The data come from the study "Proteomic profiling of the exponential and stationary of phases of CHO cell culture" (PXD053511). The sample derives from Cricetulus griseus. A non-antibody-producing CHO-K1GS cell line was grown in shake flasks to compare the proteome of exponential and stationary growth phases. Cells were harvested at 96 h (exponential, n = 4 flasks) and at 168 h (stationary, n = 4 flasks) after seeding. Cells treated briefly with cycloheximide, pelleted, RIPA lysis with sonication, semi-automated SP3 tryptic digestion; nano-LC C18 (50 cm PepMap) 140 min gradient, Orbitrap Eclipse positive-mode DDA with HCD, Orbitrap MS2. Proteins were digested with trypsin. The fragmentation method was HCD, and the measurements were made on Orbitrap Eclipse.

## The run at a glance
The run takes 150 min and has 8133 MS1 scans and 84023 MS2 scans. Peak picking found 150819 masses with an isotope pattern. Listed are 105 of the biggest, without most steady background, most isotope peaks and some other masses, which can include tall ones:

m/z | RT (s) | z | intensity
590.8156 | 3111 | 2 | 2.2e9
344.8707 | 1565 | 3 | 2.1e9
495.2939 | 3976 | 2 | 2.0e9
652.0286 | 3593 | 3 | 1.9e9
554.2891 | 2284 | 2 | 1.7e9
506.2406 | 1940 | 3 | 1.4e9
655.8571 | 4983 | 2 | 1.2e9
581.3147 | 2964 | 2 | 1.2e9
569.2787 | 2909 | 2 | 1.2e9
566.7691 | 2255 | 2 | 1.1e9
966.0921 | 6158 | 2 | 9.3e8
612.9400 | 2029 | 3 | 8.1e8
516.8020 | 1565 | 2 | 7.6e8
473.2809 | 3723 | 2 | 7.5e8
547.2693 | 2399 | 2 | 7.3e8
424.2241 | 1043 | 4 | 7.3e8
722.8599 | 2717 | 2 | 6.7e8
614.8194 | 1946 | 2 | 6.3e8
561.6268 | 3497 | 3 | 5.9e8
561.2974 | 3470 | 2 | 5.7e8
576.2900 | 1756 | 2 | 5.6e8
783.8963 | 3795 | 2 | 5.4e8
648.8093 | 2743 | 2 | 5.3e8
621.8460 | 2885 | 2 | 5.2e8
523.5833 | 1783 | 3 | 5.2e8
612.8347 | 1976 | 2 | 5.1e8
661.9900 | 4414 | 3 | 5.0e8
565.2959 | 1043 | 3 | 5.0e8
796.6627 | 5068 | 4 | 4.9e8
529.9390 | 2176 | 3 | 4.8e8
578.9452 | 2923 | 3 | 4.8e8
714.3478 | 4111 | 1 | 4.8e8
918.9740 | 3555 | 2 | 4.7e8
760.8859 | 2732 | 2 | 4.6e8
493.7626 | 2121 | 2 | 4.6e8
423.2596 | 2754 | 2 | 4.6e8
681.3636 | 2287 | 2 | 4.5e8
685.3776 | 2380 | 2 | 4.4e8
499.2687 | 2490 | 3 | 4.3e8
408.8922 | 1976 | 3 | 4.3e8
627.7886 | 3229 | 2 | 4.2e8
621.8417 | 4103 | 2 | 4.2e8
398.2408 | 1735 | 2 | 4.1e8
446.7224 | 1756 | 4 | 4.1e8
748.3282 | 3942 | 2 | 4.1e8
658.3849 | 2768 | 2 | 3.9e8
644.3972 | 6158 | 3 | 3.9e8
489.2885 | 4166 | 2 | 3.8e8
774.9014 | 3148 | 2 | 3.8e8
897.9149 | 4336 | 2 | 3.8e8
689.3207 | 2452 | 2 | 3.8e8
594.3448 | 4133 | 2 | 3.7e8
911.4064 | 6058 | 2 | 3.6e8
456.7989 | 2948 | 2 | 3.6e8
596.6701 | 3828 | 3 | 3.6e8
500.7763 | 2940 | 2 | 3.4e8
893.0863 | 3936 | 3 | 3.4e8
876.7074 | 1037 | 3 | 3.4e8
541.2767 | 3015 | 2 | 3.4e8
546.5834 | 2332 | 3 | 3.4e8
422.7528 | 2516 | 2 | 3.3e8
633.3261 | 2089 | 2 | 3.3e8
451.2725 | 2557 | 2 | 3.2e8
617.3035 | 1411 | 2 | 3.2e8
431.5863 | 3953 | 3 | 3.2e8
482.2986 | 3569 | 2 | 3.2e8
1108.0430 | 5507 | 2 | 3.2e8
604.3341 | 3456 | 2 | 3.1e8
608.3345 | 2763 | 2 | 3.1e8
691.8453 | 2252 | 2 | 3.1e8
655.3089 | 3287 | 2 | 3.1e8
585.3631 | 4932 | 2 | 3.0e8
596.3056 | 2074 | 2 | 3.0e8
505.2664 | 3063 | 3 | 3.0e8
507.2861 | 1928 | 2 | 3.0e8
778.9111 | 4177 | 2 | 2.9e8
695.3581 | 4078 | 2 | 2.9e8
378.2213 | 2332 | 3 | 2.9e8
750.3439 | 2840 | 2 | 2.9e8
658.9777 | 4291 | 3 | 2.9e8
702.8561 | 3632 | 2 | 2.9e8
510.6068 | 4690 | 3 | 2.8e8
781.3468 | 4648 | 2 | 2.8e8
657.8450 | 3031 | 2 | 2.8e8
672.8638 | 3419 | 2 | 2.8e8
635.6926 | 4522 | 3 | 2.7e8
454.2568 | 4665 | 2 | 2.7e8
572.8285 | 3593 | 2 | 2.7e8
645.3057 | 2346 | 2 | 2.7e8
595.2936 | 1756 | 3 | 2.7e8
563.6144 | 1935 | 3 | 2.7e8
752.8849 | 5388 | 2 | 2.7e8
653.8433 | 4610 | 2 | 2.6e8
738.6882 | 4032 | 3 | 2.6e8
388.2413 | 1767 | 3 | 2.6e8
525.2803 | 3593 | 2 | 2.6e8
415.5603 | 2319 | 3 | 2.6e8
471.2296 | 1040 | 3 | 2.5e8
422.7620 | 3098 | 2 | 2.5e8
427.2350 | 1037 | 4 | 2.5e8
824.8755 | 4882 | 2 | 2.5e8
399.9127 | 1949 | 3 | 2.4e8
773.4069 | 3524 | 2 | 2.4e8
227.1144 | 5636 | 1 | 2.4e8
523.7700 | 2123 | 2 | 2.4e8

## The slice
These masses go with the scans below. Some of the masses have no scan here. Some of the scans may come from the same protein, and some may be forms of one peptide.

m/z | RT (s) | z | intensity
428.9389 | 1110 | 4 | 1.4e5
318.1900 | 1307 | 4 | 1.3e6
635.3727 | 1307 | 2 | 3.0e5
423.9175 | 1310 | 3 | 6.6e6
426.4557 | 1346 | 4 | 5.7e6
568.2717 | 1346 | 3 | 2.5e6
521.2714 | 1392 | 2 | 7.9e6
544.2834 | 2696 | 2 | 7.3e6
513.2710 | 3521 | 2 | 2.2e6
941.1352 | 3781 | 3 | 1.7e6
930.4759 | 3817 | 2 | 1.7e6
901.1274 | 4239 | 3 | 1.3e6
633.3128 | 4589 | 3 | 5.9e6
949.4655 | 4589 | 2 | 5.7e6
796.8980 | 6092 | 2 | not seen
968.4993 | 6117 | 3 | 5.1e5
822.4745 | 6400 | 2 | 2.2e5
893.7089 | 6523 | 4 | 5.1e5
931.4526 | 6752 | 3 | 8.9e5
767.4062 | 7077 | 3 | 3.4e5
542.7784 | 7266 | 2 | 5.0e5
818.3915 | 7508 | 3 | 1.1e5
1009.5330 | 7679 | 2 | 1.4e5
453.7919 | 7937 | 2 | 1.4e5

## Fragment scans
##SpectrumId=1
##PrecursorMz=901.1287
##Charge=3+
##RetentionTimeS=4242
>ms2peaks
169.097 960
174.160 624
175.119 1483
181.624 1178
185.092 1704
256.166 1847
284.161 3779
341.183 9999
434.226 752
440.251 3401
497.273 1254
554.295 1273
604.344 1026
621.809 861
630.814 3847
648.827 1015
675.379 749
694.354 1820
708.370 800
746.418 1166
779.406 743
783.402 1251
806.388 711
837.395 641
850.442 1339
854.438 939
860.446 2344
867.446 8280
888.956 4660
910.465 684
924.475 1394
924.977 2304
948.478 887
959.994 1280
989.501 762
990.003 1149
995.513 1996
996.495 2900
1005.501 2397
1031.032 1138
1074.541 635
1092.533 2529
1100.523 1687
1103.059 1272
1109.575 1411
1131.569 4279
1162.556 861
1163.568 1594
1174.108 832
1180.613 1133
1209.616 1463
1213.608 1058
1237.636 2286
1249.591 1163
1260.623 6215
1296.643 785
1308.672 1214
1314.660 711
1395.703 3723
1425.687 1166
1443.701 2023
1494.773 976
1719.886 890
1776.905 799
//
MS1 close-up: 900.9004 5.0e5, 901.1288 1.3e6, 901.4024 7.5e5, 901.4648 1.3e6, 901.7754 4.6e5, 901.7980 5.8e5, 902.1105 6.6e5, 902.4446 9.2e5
Top candidate: (+42.01)-AAVGVGGSAAAAGPGAVSAGALEPGSATAAHR (very strong)
Fragment assignments: y1 = 175.119 | b2 = 185.092 | a3 = 256.166 | b3 = 284.161 | b4 = 341.183 | y9²⁺ = 434.226 | b5 = 440.251 | b6 = 497.273 | b7 = 554.295 | b9-H2O = 694.354 | b10 = 783.402 | b11 = 854.438 | y19²⁺ = 860.446 | y9 = 867.446 | y20²⁺ = 888.956 | y21²⁺ = 924.475 | y21²⁺ 13C = 924.977 | y22²⁺ = 959.994 | y23²⁺ = 995.513 | y10 = 996.495 | y24²⁺ = 1031.032 | y25²⁺ = 1074.541 | y26²⁺ = 1103.059 | y11 = 1109.575 | y27²⁺ = 1131.569 | y12 = 1180.613 | y29²⁺ = 1209.616 | y13 = 1237.636 | y14 = 1308.672 | y15 = 1395.703 | y16 = 1494.773 | y19 = 1719.886 | y20 = 1776.905

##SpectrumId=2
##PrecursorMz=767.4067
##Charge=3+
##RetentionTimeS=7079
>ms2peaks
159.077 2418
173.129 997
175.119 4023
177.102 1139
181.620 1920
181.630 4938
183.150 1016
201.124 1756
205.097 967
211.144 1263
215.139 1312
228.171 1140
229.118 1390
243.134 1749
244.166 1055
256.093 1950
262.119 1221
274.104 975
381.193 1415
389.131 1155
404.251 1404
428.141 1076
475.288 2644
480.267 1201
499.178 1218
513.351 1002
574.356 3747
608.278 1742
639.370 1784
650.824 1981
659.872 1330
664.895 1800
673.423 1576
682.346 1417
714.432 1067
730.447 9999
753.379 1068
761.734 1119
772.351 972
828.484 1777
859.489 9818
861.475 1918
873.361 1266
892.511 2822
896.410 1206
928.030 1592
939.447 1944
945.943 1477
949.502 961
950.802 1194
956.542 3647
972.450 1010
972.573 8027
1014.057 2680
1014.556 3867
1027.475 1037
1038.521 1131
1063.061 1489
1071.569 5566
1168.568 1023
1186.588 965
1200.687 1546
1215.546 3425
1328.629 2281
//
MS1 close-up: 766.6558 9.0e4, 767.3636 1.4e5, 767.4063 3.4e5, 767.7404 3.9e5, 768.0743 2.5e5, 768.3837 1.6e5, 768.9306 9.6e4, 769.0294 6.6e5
Top candidate: GTDDGAQEVVKDILEGVVASAVK (very strong)
Fragment assignments: b2 = 159.077 | internal-EV-CO = 201.124 | internal-LE-CO = 215.139 | y2-H2O = 228.171 | internal-EV = 229.118 | internal-LE = 243.134 | b3-H2O = 256.093 | b3 = 274.104 | b4 = 389.131 | y4 = 404.251 | b5-H2O = 428.141 | y5 = 475.288 | b6-H2O = 499.178 | y6 = 574.356 | b12²⁺ = 608.278 | y13²⁺ = 664.895 | y7 = 673.423 | y14²⁺ = 714.432 | y8 = 730.447 | parent-NH3³⁺ = 761.734 | y16²⁺ = 828.484 | y9 = 859.489 | b9 = 873.361 | y17²⁺ = 892.511 | y18²⁺ = 928.030 | y19²⁺ = 956.542 | y10 = 972.573 | y20²⁺ = 1014.057 | y20²⁺ 13C = 1014.556 | y21-NH3²⁺ = 1063.061 | y21²⁺ = 1071.569 | y12 = 1200.687 | b12 = 1215.546 | b13 = 1328.629

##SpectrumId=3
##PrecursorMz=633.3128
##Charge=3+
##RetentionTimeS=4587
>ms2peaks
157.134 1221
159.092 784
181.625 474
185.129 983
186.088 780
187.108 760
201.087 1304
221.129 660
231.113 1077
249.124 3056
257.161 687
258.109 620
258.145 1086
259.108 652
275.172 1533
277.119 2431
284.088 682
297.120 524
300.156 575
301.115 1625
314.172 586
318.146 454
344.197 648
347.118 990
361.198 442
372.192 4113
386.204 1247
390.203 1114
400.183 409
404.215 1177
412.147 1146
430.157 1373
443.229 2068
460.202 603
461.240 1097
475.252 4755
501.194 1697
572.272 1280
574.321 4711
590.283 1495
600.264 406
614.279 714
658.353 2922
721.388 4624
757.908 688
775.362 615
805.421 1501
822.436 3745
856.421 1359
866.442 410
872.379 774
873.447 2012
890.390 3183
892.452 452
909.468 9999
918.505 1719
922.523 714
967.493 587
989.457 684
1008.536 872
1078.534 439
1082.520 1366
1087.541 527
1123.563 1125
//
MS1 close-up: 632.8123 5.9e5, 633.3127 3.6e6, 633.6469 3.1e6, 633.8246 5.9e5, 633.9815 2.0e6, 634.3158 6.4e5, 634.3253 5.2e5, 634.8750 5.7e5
Top candidate: EFLAEGQDVSTFVAEQK (very strong)
Fragment assignments: internal-LA-CO = 157.134 | internal-LA = 185.129 | internal-GQ = 186.088 | internal-VS = 187.108 | internal-AE = 201.087 | a2 = 249.124 | y2-H2O = 257.161 | internal-EQ = 258.109 | y2-NH3 = 258.145 | b2-H2O = 259.108 | y2 = 275.172 | b2 = 277.119 | internal-VAE = 300.156 | internal-GQD = 301.115 | internal-LAE = 314.172 | y6²⁺ = 361.198 | b3-H2O = 372.192 | y3-H2O = 386.204 | b3 = 390.203 | internal-GQDV = 400.183 | y3 = 404.215 | internal-EGQD = 430.157 | b4-H2O = 443.229 | b4 = 461.240 | y4 = 475.252 | b5-H2O = 572.272 | y5 = 574.321 | b5 = 590.283 | y6 = 721.388 | b7 = 775.362 | y7 = 822.436 | b8-H2O = 872.379 | b8 = 890.390 | y8 = 909.468 | b9 = 989.457 | y9 = 1008.536 | y10 = 1123.563

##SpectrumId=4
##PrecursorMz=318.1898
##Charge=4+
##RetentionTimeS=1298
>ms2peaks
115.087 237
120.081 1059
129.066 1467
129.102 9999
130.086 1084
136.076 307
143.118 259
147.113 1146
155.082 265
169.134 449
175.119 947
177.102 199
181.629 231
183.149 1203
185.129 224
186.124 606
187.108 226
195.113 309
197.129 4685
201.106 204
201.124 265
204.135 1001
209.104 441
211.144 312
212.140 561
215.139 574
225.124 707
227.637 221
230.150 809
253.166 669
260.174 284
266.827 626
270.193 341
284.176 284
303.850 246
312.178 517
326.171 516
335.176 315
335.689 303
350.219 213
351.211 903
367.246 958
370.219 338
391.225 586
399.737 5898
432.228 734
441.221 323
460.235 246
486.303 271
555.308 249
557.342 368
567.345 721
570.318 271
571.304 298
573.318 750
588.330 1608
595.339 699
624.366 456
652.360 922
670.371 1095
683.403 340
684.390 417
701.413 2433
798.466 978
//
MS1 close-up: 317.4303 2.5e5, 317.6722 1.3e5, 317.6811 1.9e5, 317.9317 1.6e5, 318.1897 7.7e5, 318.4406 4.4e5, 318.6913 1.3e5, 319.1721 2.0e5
Top candidate: EITKPLRPMGK (very strong)
Fragment assignments: y1-H2O = 129.102 | y1-NH3 = 130.086 | y1 = 147.113 | y2-H2O = 186.124 | y2-NH3 = 187.108 | y2 = 204.135 | a2 = 215.139 | b2-H2O = 225.124 | b4-H2O²⁺ = 227.637 | y7³⁺ = 266.827 | b3-H2O = 326.171 | y3 = 335.176 | y6²⁺ = 351.211 | internal-PLR = 367.246 | y7-NH3²⁺ = 391.225 | y7²⁺ = 399.737 | y4 = 432.228 | y5-NH3 = 571.304 | y5 = 588.330 | internal-PLRPM = 595.339 | internal-PLRPMG = 652.360 | y6-NH3 = 684.390 | y6 = 701.413 | y7 = 798.466

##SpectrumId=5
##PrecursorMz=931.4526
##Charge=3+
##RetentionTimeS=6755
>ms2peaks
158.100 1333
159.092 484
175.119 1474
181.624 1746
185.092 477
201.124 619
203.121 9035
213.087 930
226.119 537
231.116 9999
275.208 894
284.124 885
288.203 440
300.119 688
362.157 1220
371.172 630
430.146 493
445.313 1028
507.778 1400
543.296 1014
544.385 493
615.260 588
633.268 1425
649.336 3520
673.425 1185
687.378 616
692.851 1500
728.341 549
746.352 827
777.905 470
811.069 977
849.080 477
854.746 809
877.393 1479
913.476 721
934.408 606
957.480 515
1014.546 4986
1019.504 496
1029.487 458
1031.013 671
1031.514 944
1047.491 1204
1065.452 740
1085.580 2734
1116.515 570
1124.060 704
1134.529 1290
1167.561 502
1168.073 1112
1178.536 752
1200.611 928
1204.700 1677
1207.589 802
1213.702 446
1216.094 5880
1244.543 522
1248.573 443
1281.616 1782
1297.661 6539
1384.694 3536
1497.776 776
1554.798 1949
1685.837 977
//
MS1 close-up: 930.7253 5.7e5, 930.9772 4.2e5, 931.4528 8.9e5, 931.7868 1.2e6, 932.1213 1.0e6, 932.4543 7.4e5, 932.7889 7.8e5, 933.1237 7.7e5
Top candidate: MVMPSWFDLMGLSPDAPEDEVGIKK (very strong)
Fragment assignments: imm W = 159.092 | internal-PS = 185.092 | internal-LS = 201.124 | a2 = 203.121 | internal-PD = 213.087 | b2 = 231.116 | y2 = 275.208 | internal-PDA = 284.124 | internal-SPD = 300.119 | b3 = 362.157 | internal-PSW = 371.172 | y4 = 445.313 | y9²⁺ = 507.778 | y10²⁺ = 543.296 | y5 = 544.385 | internal-PSWFD = 633.268 | y12²⁺ = 649.336 | y6 = 673.425 | y13²⁺ = 692.851 | internal-PSWFDL = 746.352 | y15²⁺ = 777.905 | y22³⁺ = 811.069 | y23³⁺ = 854.746 | y18²⁺ = 957.480 | y9 = 1014.546 | y19²⁺ = 1031.013 | y19²⁺ 13C = 1031.514 | y10 = 1085.580 | y20²⁺ = 1124.060 | y21²⁺ = 1167.561 | y11 = 1200.611 | y22-NH3²⁺ = 1207.589 | y22²⁺ = 1216.094 | y23²⁺ = 1281.616 | y12 = 1297.661 | y13 = 1384.694 | y14 = 1497.776 | y15 = 1554.798 | y16 = 1685.837

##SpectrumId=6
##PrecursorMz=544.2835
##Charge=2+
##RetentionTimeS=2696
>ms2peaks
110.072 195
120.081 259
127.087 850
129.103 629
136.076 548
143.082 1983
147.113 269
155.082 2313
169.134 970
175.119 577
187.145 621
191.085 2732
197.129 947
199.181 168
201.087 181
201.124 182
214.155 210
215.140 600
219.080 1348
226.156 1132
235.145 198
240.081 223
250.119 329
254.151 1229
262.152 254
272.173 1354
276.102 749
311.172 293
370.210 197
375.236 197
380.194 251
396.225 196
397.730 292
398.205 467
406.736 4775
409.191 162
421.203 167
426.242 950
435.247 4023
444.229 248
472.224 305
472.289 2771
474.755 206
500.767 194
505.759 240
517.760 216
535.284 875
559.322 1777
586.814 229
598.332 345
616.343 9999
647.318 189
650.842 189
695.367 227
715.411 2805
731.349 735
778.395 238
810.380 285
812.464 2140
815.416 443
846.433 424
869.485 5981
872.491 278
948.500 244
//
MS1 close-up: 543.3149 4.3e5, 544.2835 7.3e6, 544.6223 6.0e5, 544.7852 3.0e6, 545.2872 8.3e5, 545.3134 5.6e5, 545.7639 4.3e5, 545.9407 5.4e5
Top candidate: AM(+15.99)GPVKESPR (moderate); alternatively AGM(+15.99)PVKESPR (very weak)
These differ by one swap of neighbours.
Fragment assignments (first sequence): b2-CH4SO = 155.082 | internal-PV-CO = 169.134 | y1 = 175.119 | a2 = 191.085 | internal-PV = 197.129 | b2 = 219.080 | internal-GPV = 254.151 | y2 = 272.173 | b3 = 276.102 | y7-H2O²⁺ = 397.730 | y7²⁺ = 406.736 | y8-H2O²⁺ = 426.242 | y8²⁺ = 435.247 | a5 = 444.229 | b5 = 472.224 | y5-H2O = 598.332 | y5 = 616.343 | y6 = 715.411 | y7 = 812.464 | y8 = 869.485

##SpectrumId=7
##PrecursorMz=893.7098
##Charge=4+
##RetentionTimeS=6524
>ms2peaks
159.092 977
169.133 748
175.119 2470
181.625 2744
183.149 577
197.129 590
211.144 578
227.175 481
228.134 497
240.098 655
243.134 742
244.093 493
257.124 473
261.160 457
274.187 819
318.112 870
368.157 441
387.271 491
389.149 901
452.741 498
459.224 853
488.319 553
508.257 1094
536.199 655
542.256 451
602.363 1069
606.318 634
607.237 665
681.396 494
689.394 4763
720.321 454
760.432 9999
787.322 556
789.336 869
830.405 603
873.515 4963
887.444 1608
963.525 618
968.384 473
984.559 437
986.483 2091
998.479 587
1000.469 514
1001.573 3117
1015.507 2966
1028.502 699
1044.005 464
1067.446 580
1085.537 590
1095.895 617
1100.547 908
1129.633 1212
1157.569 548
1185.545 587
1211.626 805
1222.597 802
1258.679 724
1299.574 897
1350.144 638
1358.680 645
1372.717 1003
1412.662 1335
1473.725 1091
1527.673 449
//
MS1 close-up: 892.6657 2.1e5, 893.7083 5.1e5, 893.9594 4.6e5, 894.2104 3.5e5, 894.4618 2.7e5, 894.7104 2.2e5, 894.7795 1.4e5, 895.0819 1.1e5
Top candidate: LLKEDSSNQPVFDWIEANLNEQQIASNTLVR (very strong)
Fragment assignments: imm W = 159.092 | b3-H2O²⁺ = 169.133 | y1 = 175.119 | internal-PV = 197.129 | b2 = 227.175 | internal-NL = 228.134 | internal-IE = 243.134 | internal-NE = 244.093 | internal-QQ = 257.124 | y2 = 274.187 | y3 = 387.271 | internal-PVFD = 459.224 | y4 = 488.319 | b9²⁺ = 508.257 | y5 = 602.363 | b11²⁺ = 606.318 | y6 = 689.394 | y7 = 760.432 | b14²⁺ = 830.405 | y8 = 873.515 | b8 = 887.444 | b9-NH3 = 998.479 | y9 = 1001.573 | b9 = 1015.507 | b18²⁺ = 1044.005 | b19²⁺ = 1100.547 | y10 = 1129.633 | b20²⁺ = 1157.569 | b11 = 1211.626 | y11 = 1258.679 | b23²⁺ = 1350.144 | y12 = 1372.717 | b13 = 1473.725

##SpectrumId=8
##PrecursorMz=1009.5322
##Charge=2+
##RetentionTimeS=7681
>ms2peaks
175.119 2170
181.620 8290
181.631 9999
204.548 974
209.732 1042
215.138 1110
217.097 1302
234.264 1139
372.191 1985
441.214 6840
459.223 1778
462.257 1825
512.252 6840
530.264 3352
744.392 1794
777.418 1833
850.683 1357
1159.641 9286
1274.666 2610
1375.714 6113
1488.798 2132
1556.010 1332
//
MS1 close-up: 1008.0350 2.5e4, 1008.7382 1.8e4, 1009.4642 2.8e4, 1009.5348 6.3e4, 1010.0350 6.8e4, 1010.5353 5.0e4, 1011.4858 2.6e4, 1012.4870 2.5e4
Top candidate: (-17.03)-QLFSALTDPSVVIMADSLK (strong)
Fragment assignments: internal-LT = 215.138 | b3 = 372.191 | b4-H2O = 441.214 | b4 = 459.223 | y4 = 462.257 | b5-H2O = 512.252 | b5 = 530.264 | b7 = 744.392 | y7 = 777.418 | y11 = 1159.641 | y12 = 1274.666 | y13 = 1375.714 | y14 = 1488.798

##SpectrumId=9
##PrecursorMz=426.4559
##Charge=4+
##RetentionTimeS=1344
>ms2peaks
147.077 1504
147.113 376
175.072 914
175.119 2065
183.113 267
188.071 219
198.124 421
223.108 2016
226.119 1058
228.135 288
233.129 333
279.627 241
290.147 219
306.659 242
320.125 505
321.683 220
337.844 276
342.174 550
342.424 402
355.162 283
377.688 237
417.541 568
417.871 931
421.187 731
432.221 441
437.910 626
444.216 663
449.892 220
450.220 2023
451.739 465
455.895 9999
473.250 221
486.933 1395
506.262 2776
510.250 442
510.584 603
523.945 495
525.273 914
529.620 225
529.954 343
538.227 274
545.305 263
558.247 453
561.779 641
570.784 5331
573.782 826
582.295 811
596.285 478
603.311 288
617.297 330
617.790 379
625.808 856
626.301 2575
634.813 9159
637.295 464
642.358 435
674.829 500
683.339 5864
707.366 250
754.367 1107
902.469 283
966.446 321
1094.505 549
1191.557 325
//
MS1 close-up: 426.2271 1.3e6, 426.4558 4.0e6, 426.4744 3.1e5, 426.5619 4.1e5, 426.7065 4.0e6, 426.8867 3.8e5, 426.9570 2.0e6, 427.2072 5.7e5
Top candidate: SSYPQETRPVHMDR (very strong)
Fragment assignments: a2 = 147.077 | b2 = 175.072 | y1 = 175.119 | internal-PQ-CO = 198.124 | internal-PQ = 226.119 | y4²⁺ = 279.627 | y2 = 290.147 | b3-H2O = 320.125 | y8³⁺ = 337.844 | y11⁴⁺ = 342.174 | y11⁴⁺ 13C = 342.424 | internal-PQE = 355.162 | y6²⁺ = 377.688 | y3 = 421.187 | y11³⁺ = 455.895 | y8²⁺ = 506.262 | y12³⁺ = 510.250 | y12³⁺ 13C = 510.584 | y4 = 558.247 | y9-H2O²⁺ = 561.779 | y9²⁺ = 570.784 | y10-H2O²⁺ = 625.808 | y10-NH3²⁺ = 626.301 | y10²⁺ = 634.813 | y11-NH3²⁺ = 674.829 | y11²⁺ = 683.339 | y6 = 754.367

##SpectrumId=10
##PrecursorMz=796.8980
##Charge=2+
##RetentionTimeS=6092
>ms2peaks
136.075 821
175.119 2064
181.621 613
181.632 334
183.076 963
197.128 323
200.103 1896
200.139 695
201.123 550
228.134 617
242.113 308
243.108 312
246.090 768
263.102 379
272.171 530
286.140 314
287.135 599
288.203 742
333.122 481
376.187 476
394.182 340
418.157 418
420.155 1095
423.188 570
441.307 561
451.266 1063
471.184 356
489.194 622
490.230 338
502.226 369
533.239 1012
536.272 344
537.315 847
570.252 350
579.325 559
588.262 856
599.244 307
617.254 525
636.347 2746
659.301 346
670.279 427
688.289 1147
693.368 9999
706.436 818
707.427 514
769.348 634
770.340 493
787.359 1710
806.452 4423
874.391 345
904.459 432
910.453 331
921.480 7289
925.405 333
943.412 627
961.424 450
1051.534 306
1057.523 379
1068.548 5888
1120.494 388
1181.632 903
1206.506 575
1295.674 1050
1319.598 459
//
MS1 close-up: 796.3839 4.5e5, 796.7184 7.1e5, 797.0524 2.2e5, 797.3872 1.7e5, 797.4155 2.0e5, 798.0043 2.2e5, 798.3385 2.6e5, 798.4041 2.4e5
Top candidate: (-17.03)-QPVDIFLSHDWPR (strong)
Fragment assignments: y1 = 175.119 | y2 = 272.171 | b4 = 423.188 | b5 = 536.272 | y7 = 910.453 | y8 = 1057.523
Likely co-fragmented peptide: AQSSQDAVSSMNLFDLGGQYLR (3+, m/z 796.38): b2 = 200.103 | b3 = 287.135 | y2 = 288.203 | y3 = 451.266 | b5 = 502.226 | y4 = 579.325 | b6 = 617.254 | y5 = 636.347 | b7 = 688.289 | y6 = 693.368 | b8 = 787.359 | y7 = 806.452 | b9 = 874.391 | y8 = 921.480 | b10 = 961.424 | y9 = 1068.548 | y10 = 1181.632 | b12 = 1206.506 | y11 = 1295.674 | b13 = 1319.598

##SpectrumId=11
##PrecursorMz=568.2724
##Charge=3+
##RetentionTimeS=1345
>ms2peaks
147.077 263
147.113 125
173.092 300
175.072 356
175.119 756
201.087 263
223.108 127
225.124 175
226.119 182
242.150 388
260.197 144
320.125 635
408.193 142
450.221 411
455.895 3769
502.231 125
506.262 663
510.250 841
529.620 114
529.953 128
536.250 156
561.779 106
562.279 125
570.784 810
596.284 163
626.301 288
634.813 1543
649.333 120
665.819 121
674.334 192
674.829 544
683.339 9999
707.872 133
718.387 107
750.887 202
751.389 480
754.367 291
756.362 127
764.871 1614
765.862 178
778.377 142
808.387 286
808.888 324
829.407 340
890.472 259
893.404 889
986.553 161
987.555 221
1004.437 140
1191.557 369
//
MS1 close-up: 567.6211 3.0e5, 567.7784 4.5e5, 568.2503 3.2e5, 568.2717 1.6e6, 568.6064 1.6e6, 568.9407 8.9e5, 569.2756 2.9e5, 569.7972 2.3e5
The same neutral mass as scan 9, in a different charge state and at about the same time. The peaks in common include scan 9's y1, y6, y8²⁺, y9²⁺, y10²⁺, y11²⁺, y11³⁺ and y12³⁺.
Top candidate: SSYPQETRPVHMDR (very strong)
Fragment assignments: a2 = 147.077 | b2 = 175.072 | y1 = 175.119 | internal-PQ = 226.119 | b3-H2O = 320.125 | y11³⁺ = 455.895 | y8²⁺ = 506.262 | y12³⁺ = 510.250 | y9-H2O²⁺ = 561.779 | y9-H2O²⁺ 13C = 562.279 | y9²⁺ = 570.784 | y10-NH3²⁺ = 626.301 | y10²⁺ = 634.813 | y11-H2O²⁺ = 674.334 | y11-NH3²⁺ = 674.829 | y11²⁺ = 683.339 | y6 = 754.367 | y12-NH3²⁺ = 756.362 | y12²⁺ = 764.871 | y13²⁺ = 808.387 | y13²⁺ 13C = 808.888

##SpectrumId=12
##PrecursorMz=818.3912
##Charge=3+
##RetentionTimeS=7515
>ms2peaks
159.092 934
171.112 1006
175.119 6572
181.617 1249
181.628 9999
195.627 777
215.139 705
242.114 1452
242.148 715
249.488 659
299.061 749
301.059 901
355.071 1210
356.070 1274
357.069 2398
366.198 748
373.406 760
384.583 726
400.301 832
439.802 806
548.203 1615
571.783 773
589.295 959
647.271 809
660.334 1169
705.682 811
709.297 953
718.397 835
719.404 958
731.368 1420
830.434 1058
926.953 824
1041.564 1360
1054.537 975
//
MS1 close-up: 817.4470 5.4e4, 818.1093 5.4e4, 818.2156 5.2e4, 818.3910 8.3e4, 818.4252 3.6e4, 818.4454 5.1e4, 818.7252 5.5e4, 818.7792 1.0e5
Top candidate: unknown

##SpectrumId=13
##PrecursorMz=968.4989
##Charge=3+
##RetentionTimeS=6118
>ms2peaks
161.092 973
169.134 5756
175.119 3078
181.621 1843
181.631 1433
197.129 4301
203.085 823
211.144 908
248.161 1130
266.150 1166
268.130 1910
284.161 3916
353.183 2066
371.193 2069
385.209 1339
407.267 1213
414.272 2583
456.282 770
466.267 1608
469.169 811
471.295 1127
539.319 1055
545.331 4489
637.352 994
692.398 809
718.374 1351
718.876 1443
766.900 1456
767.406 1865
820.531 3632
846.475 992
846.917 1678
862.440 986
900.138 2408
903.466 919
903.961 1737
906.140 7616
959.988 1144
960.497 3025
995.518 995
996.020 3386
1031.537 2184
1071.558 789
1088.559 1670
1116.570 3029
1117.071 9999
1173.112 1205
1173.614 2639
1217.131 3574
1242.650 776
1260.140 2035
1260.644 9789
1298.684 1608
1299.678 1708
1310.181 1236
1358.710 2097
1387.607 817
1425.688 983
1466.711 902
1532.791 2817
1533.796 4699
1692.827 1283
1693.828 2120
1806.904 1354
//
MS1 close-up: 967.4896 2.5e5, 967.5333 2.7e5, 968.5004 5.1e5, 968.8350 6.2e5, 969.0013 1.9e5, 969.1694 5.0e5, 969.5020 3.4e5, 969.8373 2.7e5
Top candidate: STPVSSIGNAALLC(+57.02)PHGGLMFTFPSLTK (very strong)
Fragment assignments: a2 = 161.092 | y2 = 248.161 | internal-PVS-H2O = 266.150 | b3-H2O = 268.130 | internal-PVS = 284.161 | internal-PVSS = 371.193 | b4 = 385.209 | y5 = 545.331 | y6 = 692.398 | y13²⁺ = 718.374 | y13²⁺ 13C = 718.876 | y14²⁺ = 766.900 | y14²⁺ 13C = 767.406 | y15²⁺ = 846.917 | y16²⁺ = 903.466 | y16²⁺ 13C = 903.961 | y18²⁺ = 995.518 | y9 = 1071.558 | y21²⁺ = 1116.570 | y22²⁺ = 1173.112 | y22²⁺ 13C = 1173.614 | y24²⁺ = 1260.140 | y12 = 1298.684 | y12 13C = 1299.678 | y14 = 1532.791 | y14 13C = 1533.796 | y15 = 1692.827 | y15 13C = 1693.828

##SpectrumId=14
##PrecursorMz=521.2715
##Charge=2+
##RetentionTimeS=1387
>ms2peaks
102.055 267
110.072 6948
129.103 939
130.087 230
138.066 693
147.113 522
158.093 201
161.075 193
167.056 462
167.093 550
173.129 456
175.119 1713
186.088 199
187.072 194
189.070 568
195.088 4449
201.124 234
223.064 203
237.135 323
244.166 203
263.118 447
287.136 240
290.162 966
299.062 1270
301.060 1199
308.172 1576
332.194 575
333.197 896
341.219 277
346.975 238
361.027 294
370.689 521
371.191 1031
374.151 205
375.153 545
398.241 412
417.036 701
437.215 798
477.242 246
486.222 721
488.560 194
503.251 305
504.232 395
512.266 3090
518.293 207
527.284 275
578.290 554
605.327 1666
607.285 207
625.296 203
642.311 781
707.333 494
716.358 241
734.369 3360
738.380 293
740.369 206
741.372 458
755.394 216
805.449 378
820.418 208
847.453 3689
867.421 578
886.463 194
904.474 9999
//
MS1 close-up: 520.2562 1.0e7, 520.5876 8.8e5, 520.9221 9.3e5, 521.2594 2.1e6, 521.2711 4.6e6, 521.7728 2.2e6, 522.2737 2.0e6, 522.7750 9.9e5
Top candidate: HGIESTLER (very strong)
Fragment assignments: imm E = 102.055 | imm H = 110.072 | y1-NH3 = 158.093 | a2 = 167.093 | y1 = 175.119 | b2 = 195.088 | y2-NH3 = 287.136 | b3-H2O = 290.162 | b3 = 308.172 | b4 = 437.215 | parent-H2O²⁺ = 512.266 | y4 = 518.293 | y5 = 605.327 | b6-H2O = 607.285 | b6 = 625.296 | y6-H2O = 716.358 | y6 = 734.369 | b7 = 738.380 | y7 = 847.453 | b8 = 867.421 | y8-H2O = 886.463 | y8 = 904.474

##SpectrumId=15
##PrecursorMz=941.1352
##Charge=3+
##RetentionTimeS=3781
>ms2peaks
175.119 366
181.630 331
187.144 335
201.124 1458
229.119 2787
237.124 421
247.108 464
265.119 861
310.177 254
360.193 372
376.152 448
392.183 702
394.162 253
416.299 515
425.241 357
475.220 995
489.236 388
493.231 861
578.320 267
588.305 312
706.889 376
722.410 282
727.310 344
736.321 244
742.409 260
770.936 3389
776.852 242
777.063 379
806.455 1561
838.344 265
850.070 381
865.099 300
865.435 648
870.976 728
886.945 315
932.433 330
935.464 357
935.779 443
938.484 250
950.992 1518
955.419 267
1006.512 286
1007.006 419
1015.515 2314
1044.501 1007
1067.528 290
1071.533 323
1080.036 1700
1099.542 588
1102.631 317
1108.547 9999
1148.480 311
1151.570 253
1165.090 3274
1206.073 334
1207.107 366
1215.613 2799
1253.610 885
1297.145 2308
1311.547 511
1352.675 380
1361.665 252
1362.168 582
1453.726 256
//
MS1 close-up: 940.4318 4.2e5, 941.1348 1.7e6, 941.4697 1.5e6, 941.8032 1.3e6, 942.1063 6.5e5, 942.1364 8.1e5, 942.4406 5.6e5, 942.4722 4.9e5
Top candidate: VEYTLGEEC(+57.02)EAPGQRPLAFEELRK (very strong)
Fragment assignments: a2 = 201.124 | b2 = 229.119 | internal-YT-CO = 237.124 | internal-YT-H2O = 247.108 | internal-YT = 265.119 | internal-EYT-H2O = 376.152 | b3 = 392.183 | internal-EYT = 394.162 | y3 = 416.299 | b4-H2O = 475.220 | b4 = 493.231 | b5-H2O = 588.305 | y12²⁺ = 722.410 | y13²⁺ = 770.936 | y14²⁺ = 806.455 | y22³⁺ = 865.099 | y22³⁺ 13C = 865.435 | y15²⁺ = 870.976 | parent-NH3³⁺ = 935.464 | y16²⁺ = 950.992 | y17-H2O²⁺ = 1006.512 | y17-NH3²⁺ = 1007.006 | y17²⁺ = 1015.515 | y18²⁺ = 1080.036 | y19-H2O²⁺ = 1099.542 | y9 = 1102.631 | y19²⁺ = 1108.547 | y20²⁺ = 1165.090 | y21-NH3²⁺ = 1207.107 | y21²⁺ = 1215.613 | y22²⁺ = 1297.145 | y23²⁺ = 1361.665 | y23²⁺ 13C = 1362.168

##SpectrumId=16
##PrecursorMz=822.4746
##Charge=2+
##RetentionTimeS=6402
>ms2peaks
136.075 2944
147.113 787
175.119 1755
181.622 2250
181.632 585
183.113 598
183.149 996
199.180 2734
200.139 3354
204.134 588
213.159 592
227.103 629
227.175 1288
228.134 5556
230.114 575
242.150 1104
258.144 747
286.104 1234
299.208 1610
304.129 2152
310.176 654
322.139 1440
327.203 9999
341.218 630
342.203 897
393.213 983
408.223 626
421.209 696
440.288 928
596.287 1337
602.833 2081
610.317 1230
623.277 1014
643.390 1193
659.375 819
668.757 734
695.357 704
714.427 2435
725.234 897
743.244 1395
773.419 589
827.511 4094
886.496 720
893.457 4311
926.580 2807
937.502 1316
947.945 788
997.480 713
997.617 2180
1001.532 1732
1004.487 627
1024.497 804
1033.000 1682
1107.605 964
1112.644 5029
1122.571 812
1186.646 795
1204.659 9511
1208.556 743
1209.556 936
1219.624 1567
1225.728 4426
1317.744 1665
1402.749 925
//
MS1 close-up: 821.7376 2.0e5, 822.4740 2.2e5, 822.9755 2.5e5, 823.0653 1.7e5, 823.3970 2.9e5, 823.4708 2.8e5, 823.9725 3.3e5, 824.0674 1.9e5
Top candidate: NLVLPGIGSFTIIDGK (strong)
Fragment assignments: y1 = 147.113 | a2 = 200.139 | y2 = 204.134 | b2 = 228.134 | internal-IGS = 258.144 | a3 = 299.208 | b3-NH3 = 310.176 | b3 = 327.203 | internal-IID = 342.203 | b4 = 440.288 | y12²⁺ = 602.833 | y13²⁺ = 659.375 | y9 = 937.502 | y11 = 1107.605 | y12-H2O = 1186.646 | y12 = 1204.659 | y13 = 1317.744
Likely co-fragmented peptide: YSAVLDAVIANAGLLR (2+, m/z 823.47): y1 = 175.119 | b3 = 322.139 | b4 = 421.209 | y6 = 643.390 | y7 = 714.427 | y8 = 827.511 | y9 = 926.580 | y10 = 997.617 | y11 = 1112.644 | y12 = 1225.728

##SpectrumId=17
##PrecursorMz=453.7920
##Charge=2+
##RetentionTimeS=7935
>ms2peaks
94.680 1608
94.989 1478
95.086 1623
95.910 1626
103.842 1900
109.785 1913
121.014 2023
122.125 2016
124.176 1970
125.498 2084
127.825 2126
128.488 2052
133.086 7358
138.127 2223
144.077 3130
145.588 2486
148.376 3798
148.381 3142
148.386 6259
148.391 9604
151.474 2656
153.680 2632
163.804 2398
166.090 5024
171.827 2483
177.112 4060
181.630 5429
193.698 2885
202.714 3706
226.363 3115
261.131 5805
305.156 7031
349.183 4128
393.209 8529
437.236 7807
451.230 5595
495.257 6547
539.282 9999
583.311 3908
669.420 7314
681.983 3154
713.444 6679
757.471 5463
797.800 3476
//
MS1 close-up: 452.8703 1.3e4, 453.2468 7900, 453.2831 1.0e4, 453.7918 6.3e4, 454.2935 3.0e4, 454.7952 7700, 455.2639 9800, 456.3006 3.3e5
Top candidate: not identified

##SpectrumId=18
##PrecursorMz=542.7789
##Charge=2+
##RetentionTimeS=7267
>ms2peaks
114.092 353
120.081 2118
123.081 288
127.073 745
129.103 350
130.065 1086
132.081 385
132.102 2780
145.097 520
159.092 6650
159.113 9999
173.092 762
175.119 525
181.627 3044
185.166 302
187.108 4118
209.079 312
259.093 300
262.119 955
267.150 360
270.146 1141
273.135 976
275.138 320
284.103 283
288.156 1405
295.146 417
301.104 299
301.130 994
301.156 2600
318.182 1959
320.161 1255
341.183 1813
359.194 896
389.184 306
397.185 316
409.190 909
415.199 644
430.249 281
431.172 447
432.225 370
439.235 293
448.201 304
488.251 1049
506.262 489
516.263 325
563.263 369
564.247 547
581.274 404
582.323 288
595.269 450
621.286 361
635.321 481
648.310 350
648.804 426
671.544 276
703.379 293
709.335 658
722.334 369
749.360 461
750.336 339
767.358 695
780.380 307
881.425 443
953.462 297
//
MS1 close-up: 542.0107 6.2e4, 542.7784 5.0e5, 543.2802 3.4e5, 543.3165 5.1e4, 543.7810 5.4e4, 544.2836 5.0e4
Top candidate: SVTAFFNWL (very strong)
Fragment assignments: y1-H2O = 114.092 | imm F = 120.081 | y1 = 132.102 | internal-TA-CO = 145.097 | imm W = 159.092 | a2 = 159.113 | internal-TA = 173.092 | b2 = 187.108 | internal-FN = 262.119 | internal-FF-CO = 267.150 | b3-H2O = 270.146 | internal-NW-CO = 273.135 | b3 = 288.156 | internal-FF = 295.146 | internal-NW = 301.130 | y2 = 318.182 | internal-TAF = 320.161 | b4-H2O = 341.183 | b4 = 359.194 | internal-FFN = 409.190 | y3-NH3 = 415.199 | y3 = 432.225 | internal-FNW = 448.201 | b5-H2O = 488.251 | b5 = 506.262 | internal-FFNW = 595.269 | b6-H2O = 635.321 | y5-NH3 = 709.335 | b7-H2O = 749.360 | y6-NH3 = 780.380 | y7-NH3 = 881.425 | b8 = 953.462

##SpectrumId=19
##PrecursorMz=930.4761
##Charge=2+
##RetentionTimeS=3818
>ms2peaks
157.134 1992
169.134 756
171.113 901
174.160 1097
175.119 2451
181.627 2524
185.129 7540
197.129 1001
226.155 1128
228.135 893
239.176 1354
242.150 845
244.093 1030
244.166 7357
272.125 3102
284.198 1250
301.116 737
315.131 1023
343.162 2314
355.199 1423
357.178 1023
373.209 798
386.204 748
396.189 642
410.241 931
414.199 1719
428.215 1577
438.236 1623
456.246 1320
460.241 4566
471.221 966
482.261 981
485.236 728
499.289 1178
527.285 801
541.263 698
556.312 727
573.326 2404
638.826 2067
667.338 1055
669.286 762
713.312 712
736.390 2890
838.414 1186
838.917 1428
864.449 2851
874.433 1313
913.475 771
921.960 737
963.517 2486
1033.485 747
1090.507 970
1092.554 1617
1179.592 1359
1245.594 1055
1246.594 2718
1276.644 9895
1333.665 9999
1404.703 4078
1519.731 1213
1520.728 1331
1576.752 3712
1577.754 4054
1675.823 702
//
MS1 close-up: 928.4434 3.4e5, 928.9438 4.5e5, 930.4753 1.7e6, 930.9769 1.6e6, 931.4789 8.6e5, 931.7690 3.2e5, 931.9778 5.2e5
Top candidate: IAVGDAGPSEVQYISEPK (very strong)
Fragment assignments: a2 = 157.134 | internal-AV = 171.113 | b2 = 185.129 | y2-H2O = 226.155 | internal-VQ = 228.135 | internal-GDA = 244.093 | y2 = 244.166 | internal-VGD = 272.125 | b3 = 284.198 | internal-GDAG = 301.116 | internal-AVGD = 343.162 | y3-H2O = 355.199 | internal-EVQ = 357.178 | y3 = 373.209 | b5-H2O = 438.236 | b5 = 456.246 | y4 = 460.241 | a6 = 499.289 | b6 = 527.285 | internal-PSEVQ = 541.263 | y5 = 573.326 | y11²⁺ = 638.826 | y12²⁺ = 667.338 | y6 = 736.390 | y16²⁺ = 838.414 | y16²⁺ 13C = 838.917 | y7 = 864.449 | parent-NH3²⁺ = 921.960 | y8 = 963.517 | y9 = 1092.554 | y10 = 1179.592 | y11 = 1276.644 | y12 = 1333.665 | y13 = 1404.703 | y14 = 1519.731 | y14 13C = 1520.728 | y15 = 1576.752 | y15 13C = 1577.754 | y16 = 1675.823

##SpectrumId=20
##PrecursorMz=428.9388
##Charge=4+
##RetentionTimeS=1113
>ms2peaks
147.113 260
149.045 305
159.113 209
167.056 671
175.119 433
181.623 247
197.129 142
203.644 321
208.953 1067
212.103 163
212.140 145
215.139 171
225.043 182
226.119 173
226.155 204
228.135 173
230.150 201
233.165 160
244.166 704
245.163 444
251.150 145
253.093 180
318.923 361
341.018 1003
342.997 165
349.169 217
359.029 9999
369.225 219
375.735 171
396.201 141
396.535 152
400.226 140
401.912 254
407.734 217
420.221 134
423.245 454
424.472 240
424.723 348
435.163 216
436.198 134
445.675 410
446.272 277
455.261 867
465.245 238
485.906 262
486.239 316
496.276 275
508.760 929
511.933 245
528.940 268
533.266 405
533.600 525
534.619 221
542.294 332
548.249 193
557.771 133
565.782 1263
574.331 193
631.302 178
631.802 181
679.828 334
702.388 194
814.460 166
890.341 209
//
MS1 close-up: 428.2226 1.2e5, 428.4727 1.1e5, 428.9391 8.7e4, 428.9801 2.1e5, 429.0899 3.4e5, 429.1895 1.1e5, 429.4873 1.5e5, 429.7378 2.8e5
Top candidate: EGHEIASVSDDHTC(+57.02)R (weak)
Fragment assignments: y1 = 175.119 | b4-H2O = 435.163 | y3 = 436.198 | y7²⁺ = 445.675 | b5-H2O = 548.249 | y7 = 890.341

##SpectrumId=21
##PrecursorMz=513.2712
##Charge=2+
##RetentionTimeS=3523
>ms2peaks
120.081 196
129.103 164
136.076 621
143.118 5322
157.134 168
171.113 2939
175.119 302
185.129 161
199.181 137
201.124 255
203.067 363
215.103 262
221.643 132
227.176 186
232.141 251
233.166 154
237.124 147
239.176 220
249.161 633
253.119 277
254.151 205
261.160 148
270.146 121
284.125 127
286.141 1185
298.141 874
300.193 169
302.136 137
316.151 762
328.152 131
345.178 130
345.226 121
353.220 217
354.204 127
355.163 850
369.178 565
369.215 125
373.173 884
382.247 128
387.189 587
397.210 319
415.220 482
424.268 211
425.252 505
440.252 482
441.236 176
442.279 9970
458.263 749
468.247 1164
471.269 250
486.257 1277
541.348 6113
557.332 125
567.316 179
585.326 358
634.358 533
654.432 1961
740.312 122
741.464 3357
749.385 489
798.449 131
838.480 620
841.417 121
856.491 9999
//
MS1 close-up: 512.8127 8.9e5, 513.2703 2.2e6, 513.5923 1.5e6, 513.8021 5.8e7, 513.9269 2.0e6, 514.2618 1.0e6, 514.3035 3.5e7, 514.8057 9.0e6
Top candidate: YIDPSGFVK (very weak)
Fragment assignments: imm F = 120.081 | y1-H2O = 129.103 | imm Y = 136.076 | a2 = 249.161 | y6 = 634.358 | y7 = 749.385
Likely co-fragmented peptide: AVDSLVPIGR (2+, m/z 513.80): b2 = 171.113 | y1 = 175.119 | y2 = 232.141 | b3 = 286.141 | y3 = 345.226 | b4 = 373.173 | y4 = 442.279 | b5 = 486.257 | y5 = 541.348 | b6 = 585.326 | y6 = 654.432 | y7 = 741.464 | y8 = 856.491

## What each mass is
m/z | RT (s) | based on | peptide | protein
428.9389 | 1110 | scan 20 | EGHEIASVSDDHTC(+57.02)R (uncertain) | Nup37, if the peptide is right
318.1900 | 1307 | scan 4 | EITKPLRPMGK | Eif4g1
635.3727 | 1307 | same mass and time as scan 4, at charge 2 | EITKPLRPMGK | Eif4g1
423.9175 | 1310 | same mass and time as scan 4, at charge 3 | EITKPLRPMGK | Eif4g1
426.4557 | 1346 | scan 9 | SSYPQETRPVHMDR | Nup37
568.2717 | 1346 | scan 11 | SSYPQETRPVHMDR | Nup37
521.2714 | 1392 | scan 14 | HGIESTLER | Eif4g1
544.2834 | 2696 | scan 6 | AM(+15.99)GPVKESPR (uncertain) | -
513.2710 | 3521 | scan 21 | YIDPSGFVK (only a guess) | Usp48, if the peptide is right
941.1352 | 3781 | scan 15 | VEYTLGEEC(+57.02)EAPGQRPLAFEELRK | Eif4g1
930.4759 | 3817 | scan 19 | IAVGDAGPSEVQYISEPK | Usp48
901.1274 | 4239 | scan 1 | (+42.01)-AAVGVGGSAAAAGPGAVSAGALEPGSATAAHR | Slc35a2
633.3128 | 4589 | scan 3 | EFLAEGQDVSTFVAEQK | Eif4g1
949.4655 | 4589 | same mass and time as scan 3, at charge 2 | EFLAEGQDVSTFVAEQK | Eif4g1
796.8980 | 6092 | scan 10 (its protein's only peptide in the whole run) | (-17.03)-QPVDIFLSHDWPR | Dbr1 (rests on one peptide)
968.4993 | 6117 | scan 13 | STPVSSIGNAALLC(+57.02)PHGGLMFTFPSLTK | Usp48
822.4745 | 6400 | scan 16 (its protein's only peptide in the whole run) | NLVLPGIGSFTIIDGK | Nae1 (rests on one peptide)
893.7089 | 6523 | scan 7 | LLKEDSSNQPVFDWIEANLNEQQIASNTLVR | Eif4g1
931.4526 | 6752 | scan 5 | MVMPSWFDLMGLSPDAPEDEVGIKK | palmitoyl-protein hydrolase (A0A3L7I8J4)
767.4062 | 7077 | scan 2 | GTDDGAQEVVKDILEGVVASAVK | Arfgef2
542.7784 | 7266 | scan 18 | SVTAFFNWL | Eif4g1
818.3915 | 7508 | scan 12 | unknown | -
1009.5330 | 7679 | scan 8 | (-17.03)-QLFSALTDPSVVIMADSLK | Osbpl5
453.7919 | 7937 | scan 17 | unknown | -

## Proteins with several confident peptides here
- Scans 3, 4, 7, 14, 15 and 18: 6 peptides of Eukaryotic translation initiation factor 4, gamma 1 (Eif4g1, A0A8C2QPL5). These scans cover residues 1277-1285, 1357-1367, 1401-1441, 1446-1476 and 1577-1585 of its 1596 residues.
- Scans 13 and 19: 2 peptides of Ubiquitin carboxyl-terminal hydrolase 48 (Usp48, A0A8C2MRB8). These scans cover residues 792-819 and 869-886 of its 1082 residues. Scan 21 may belong here too.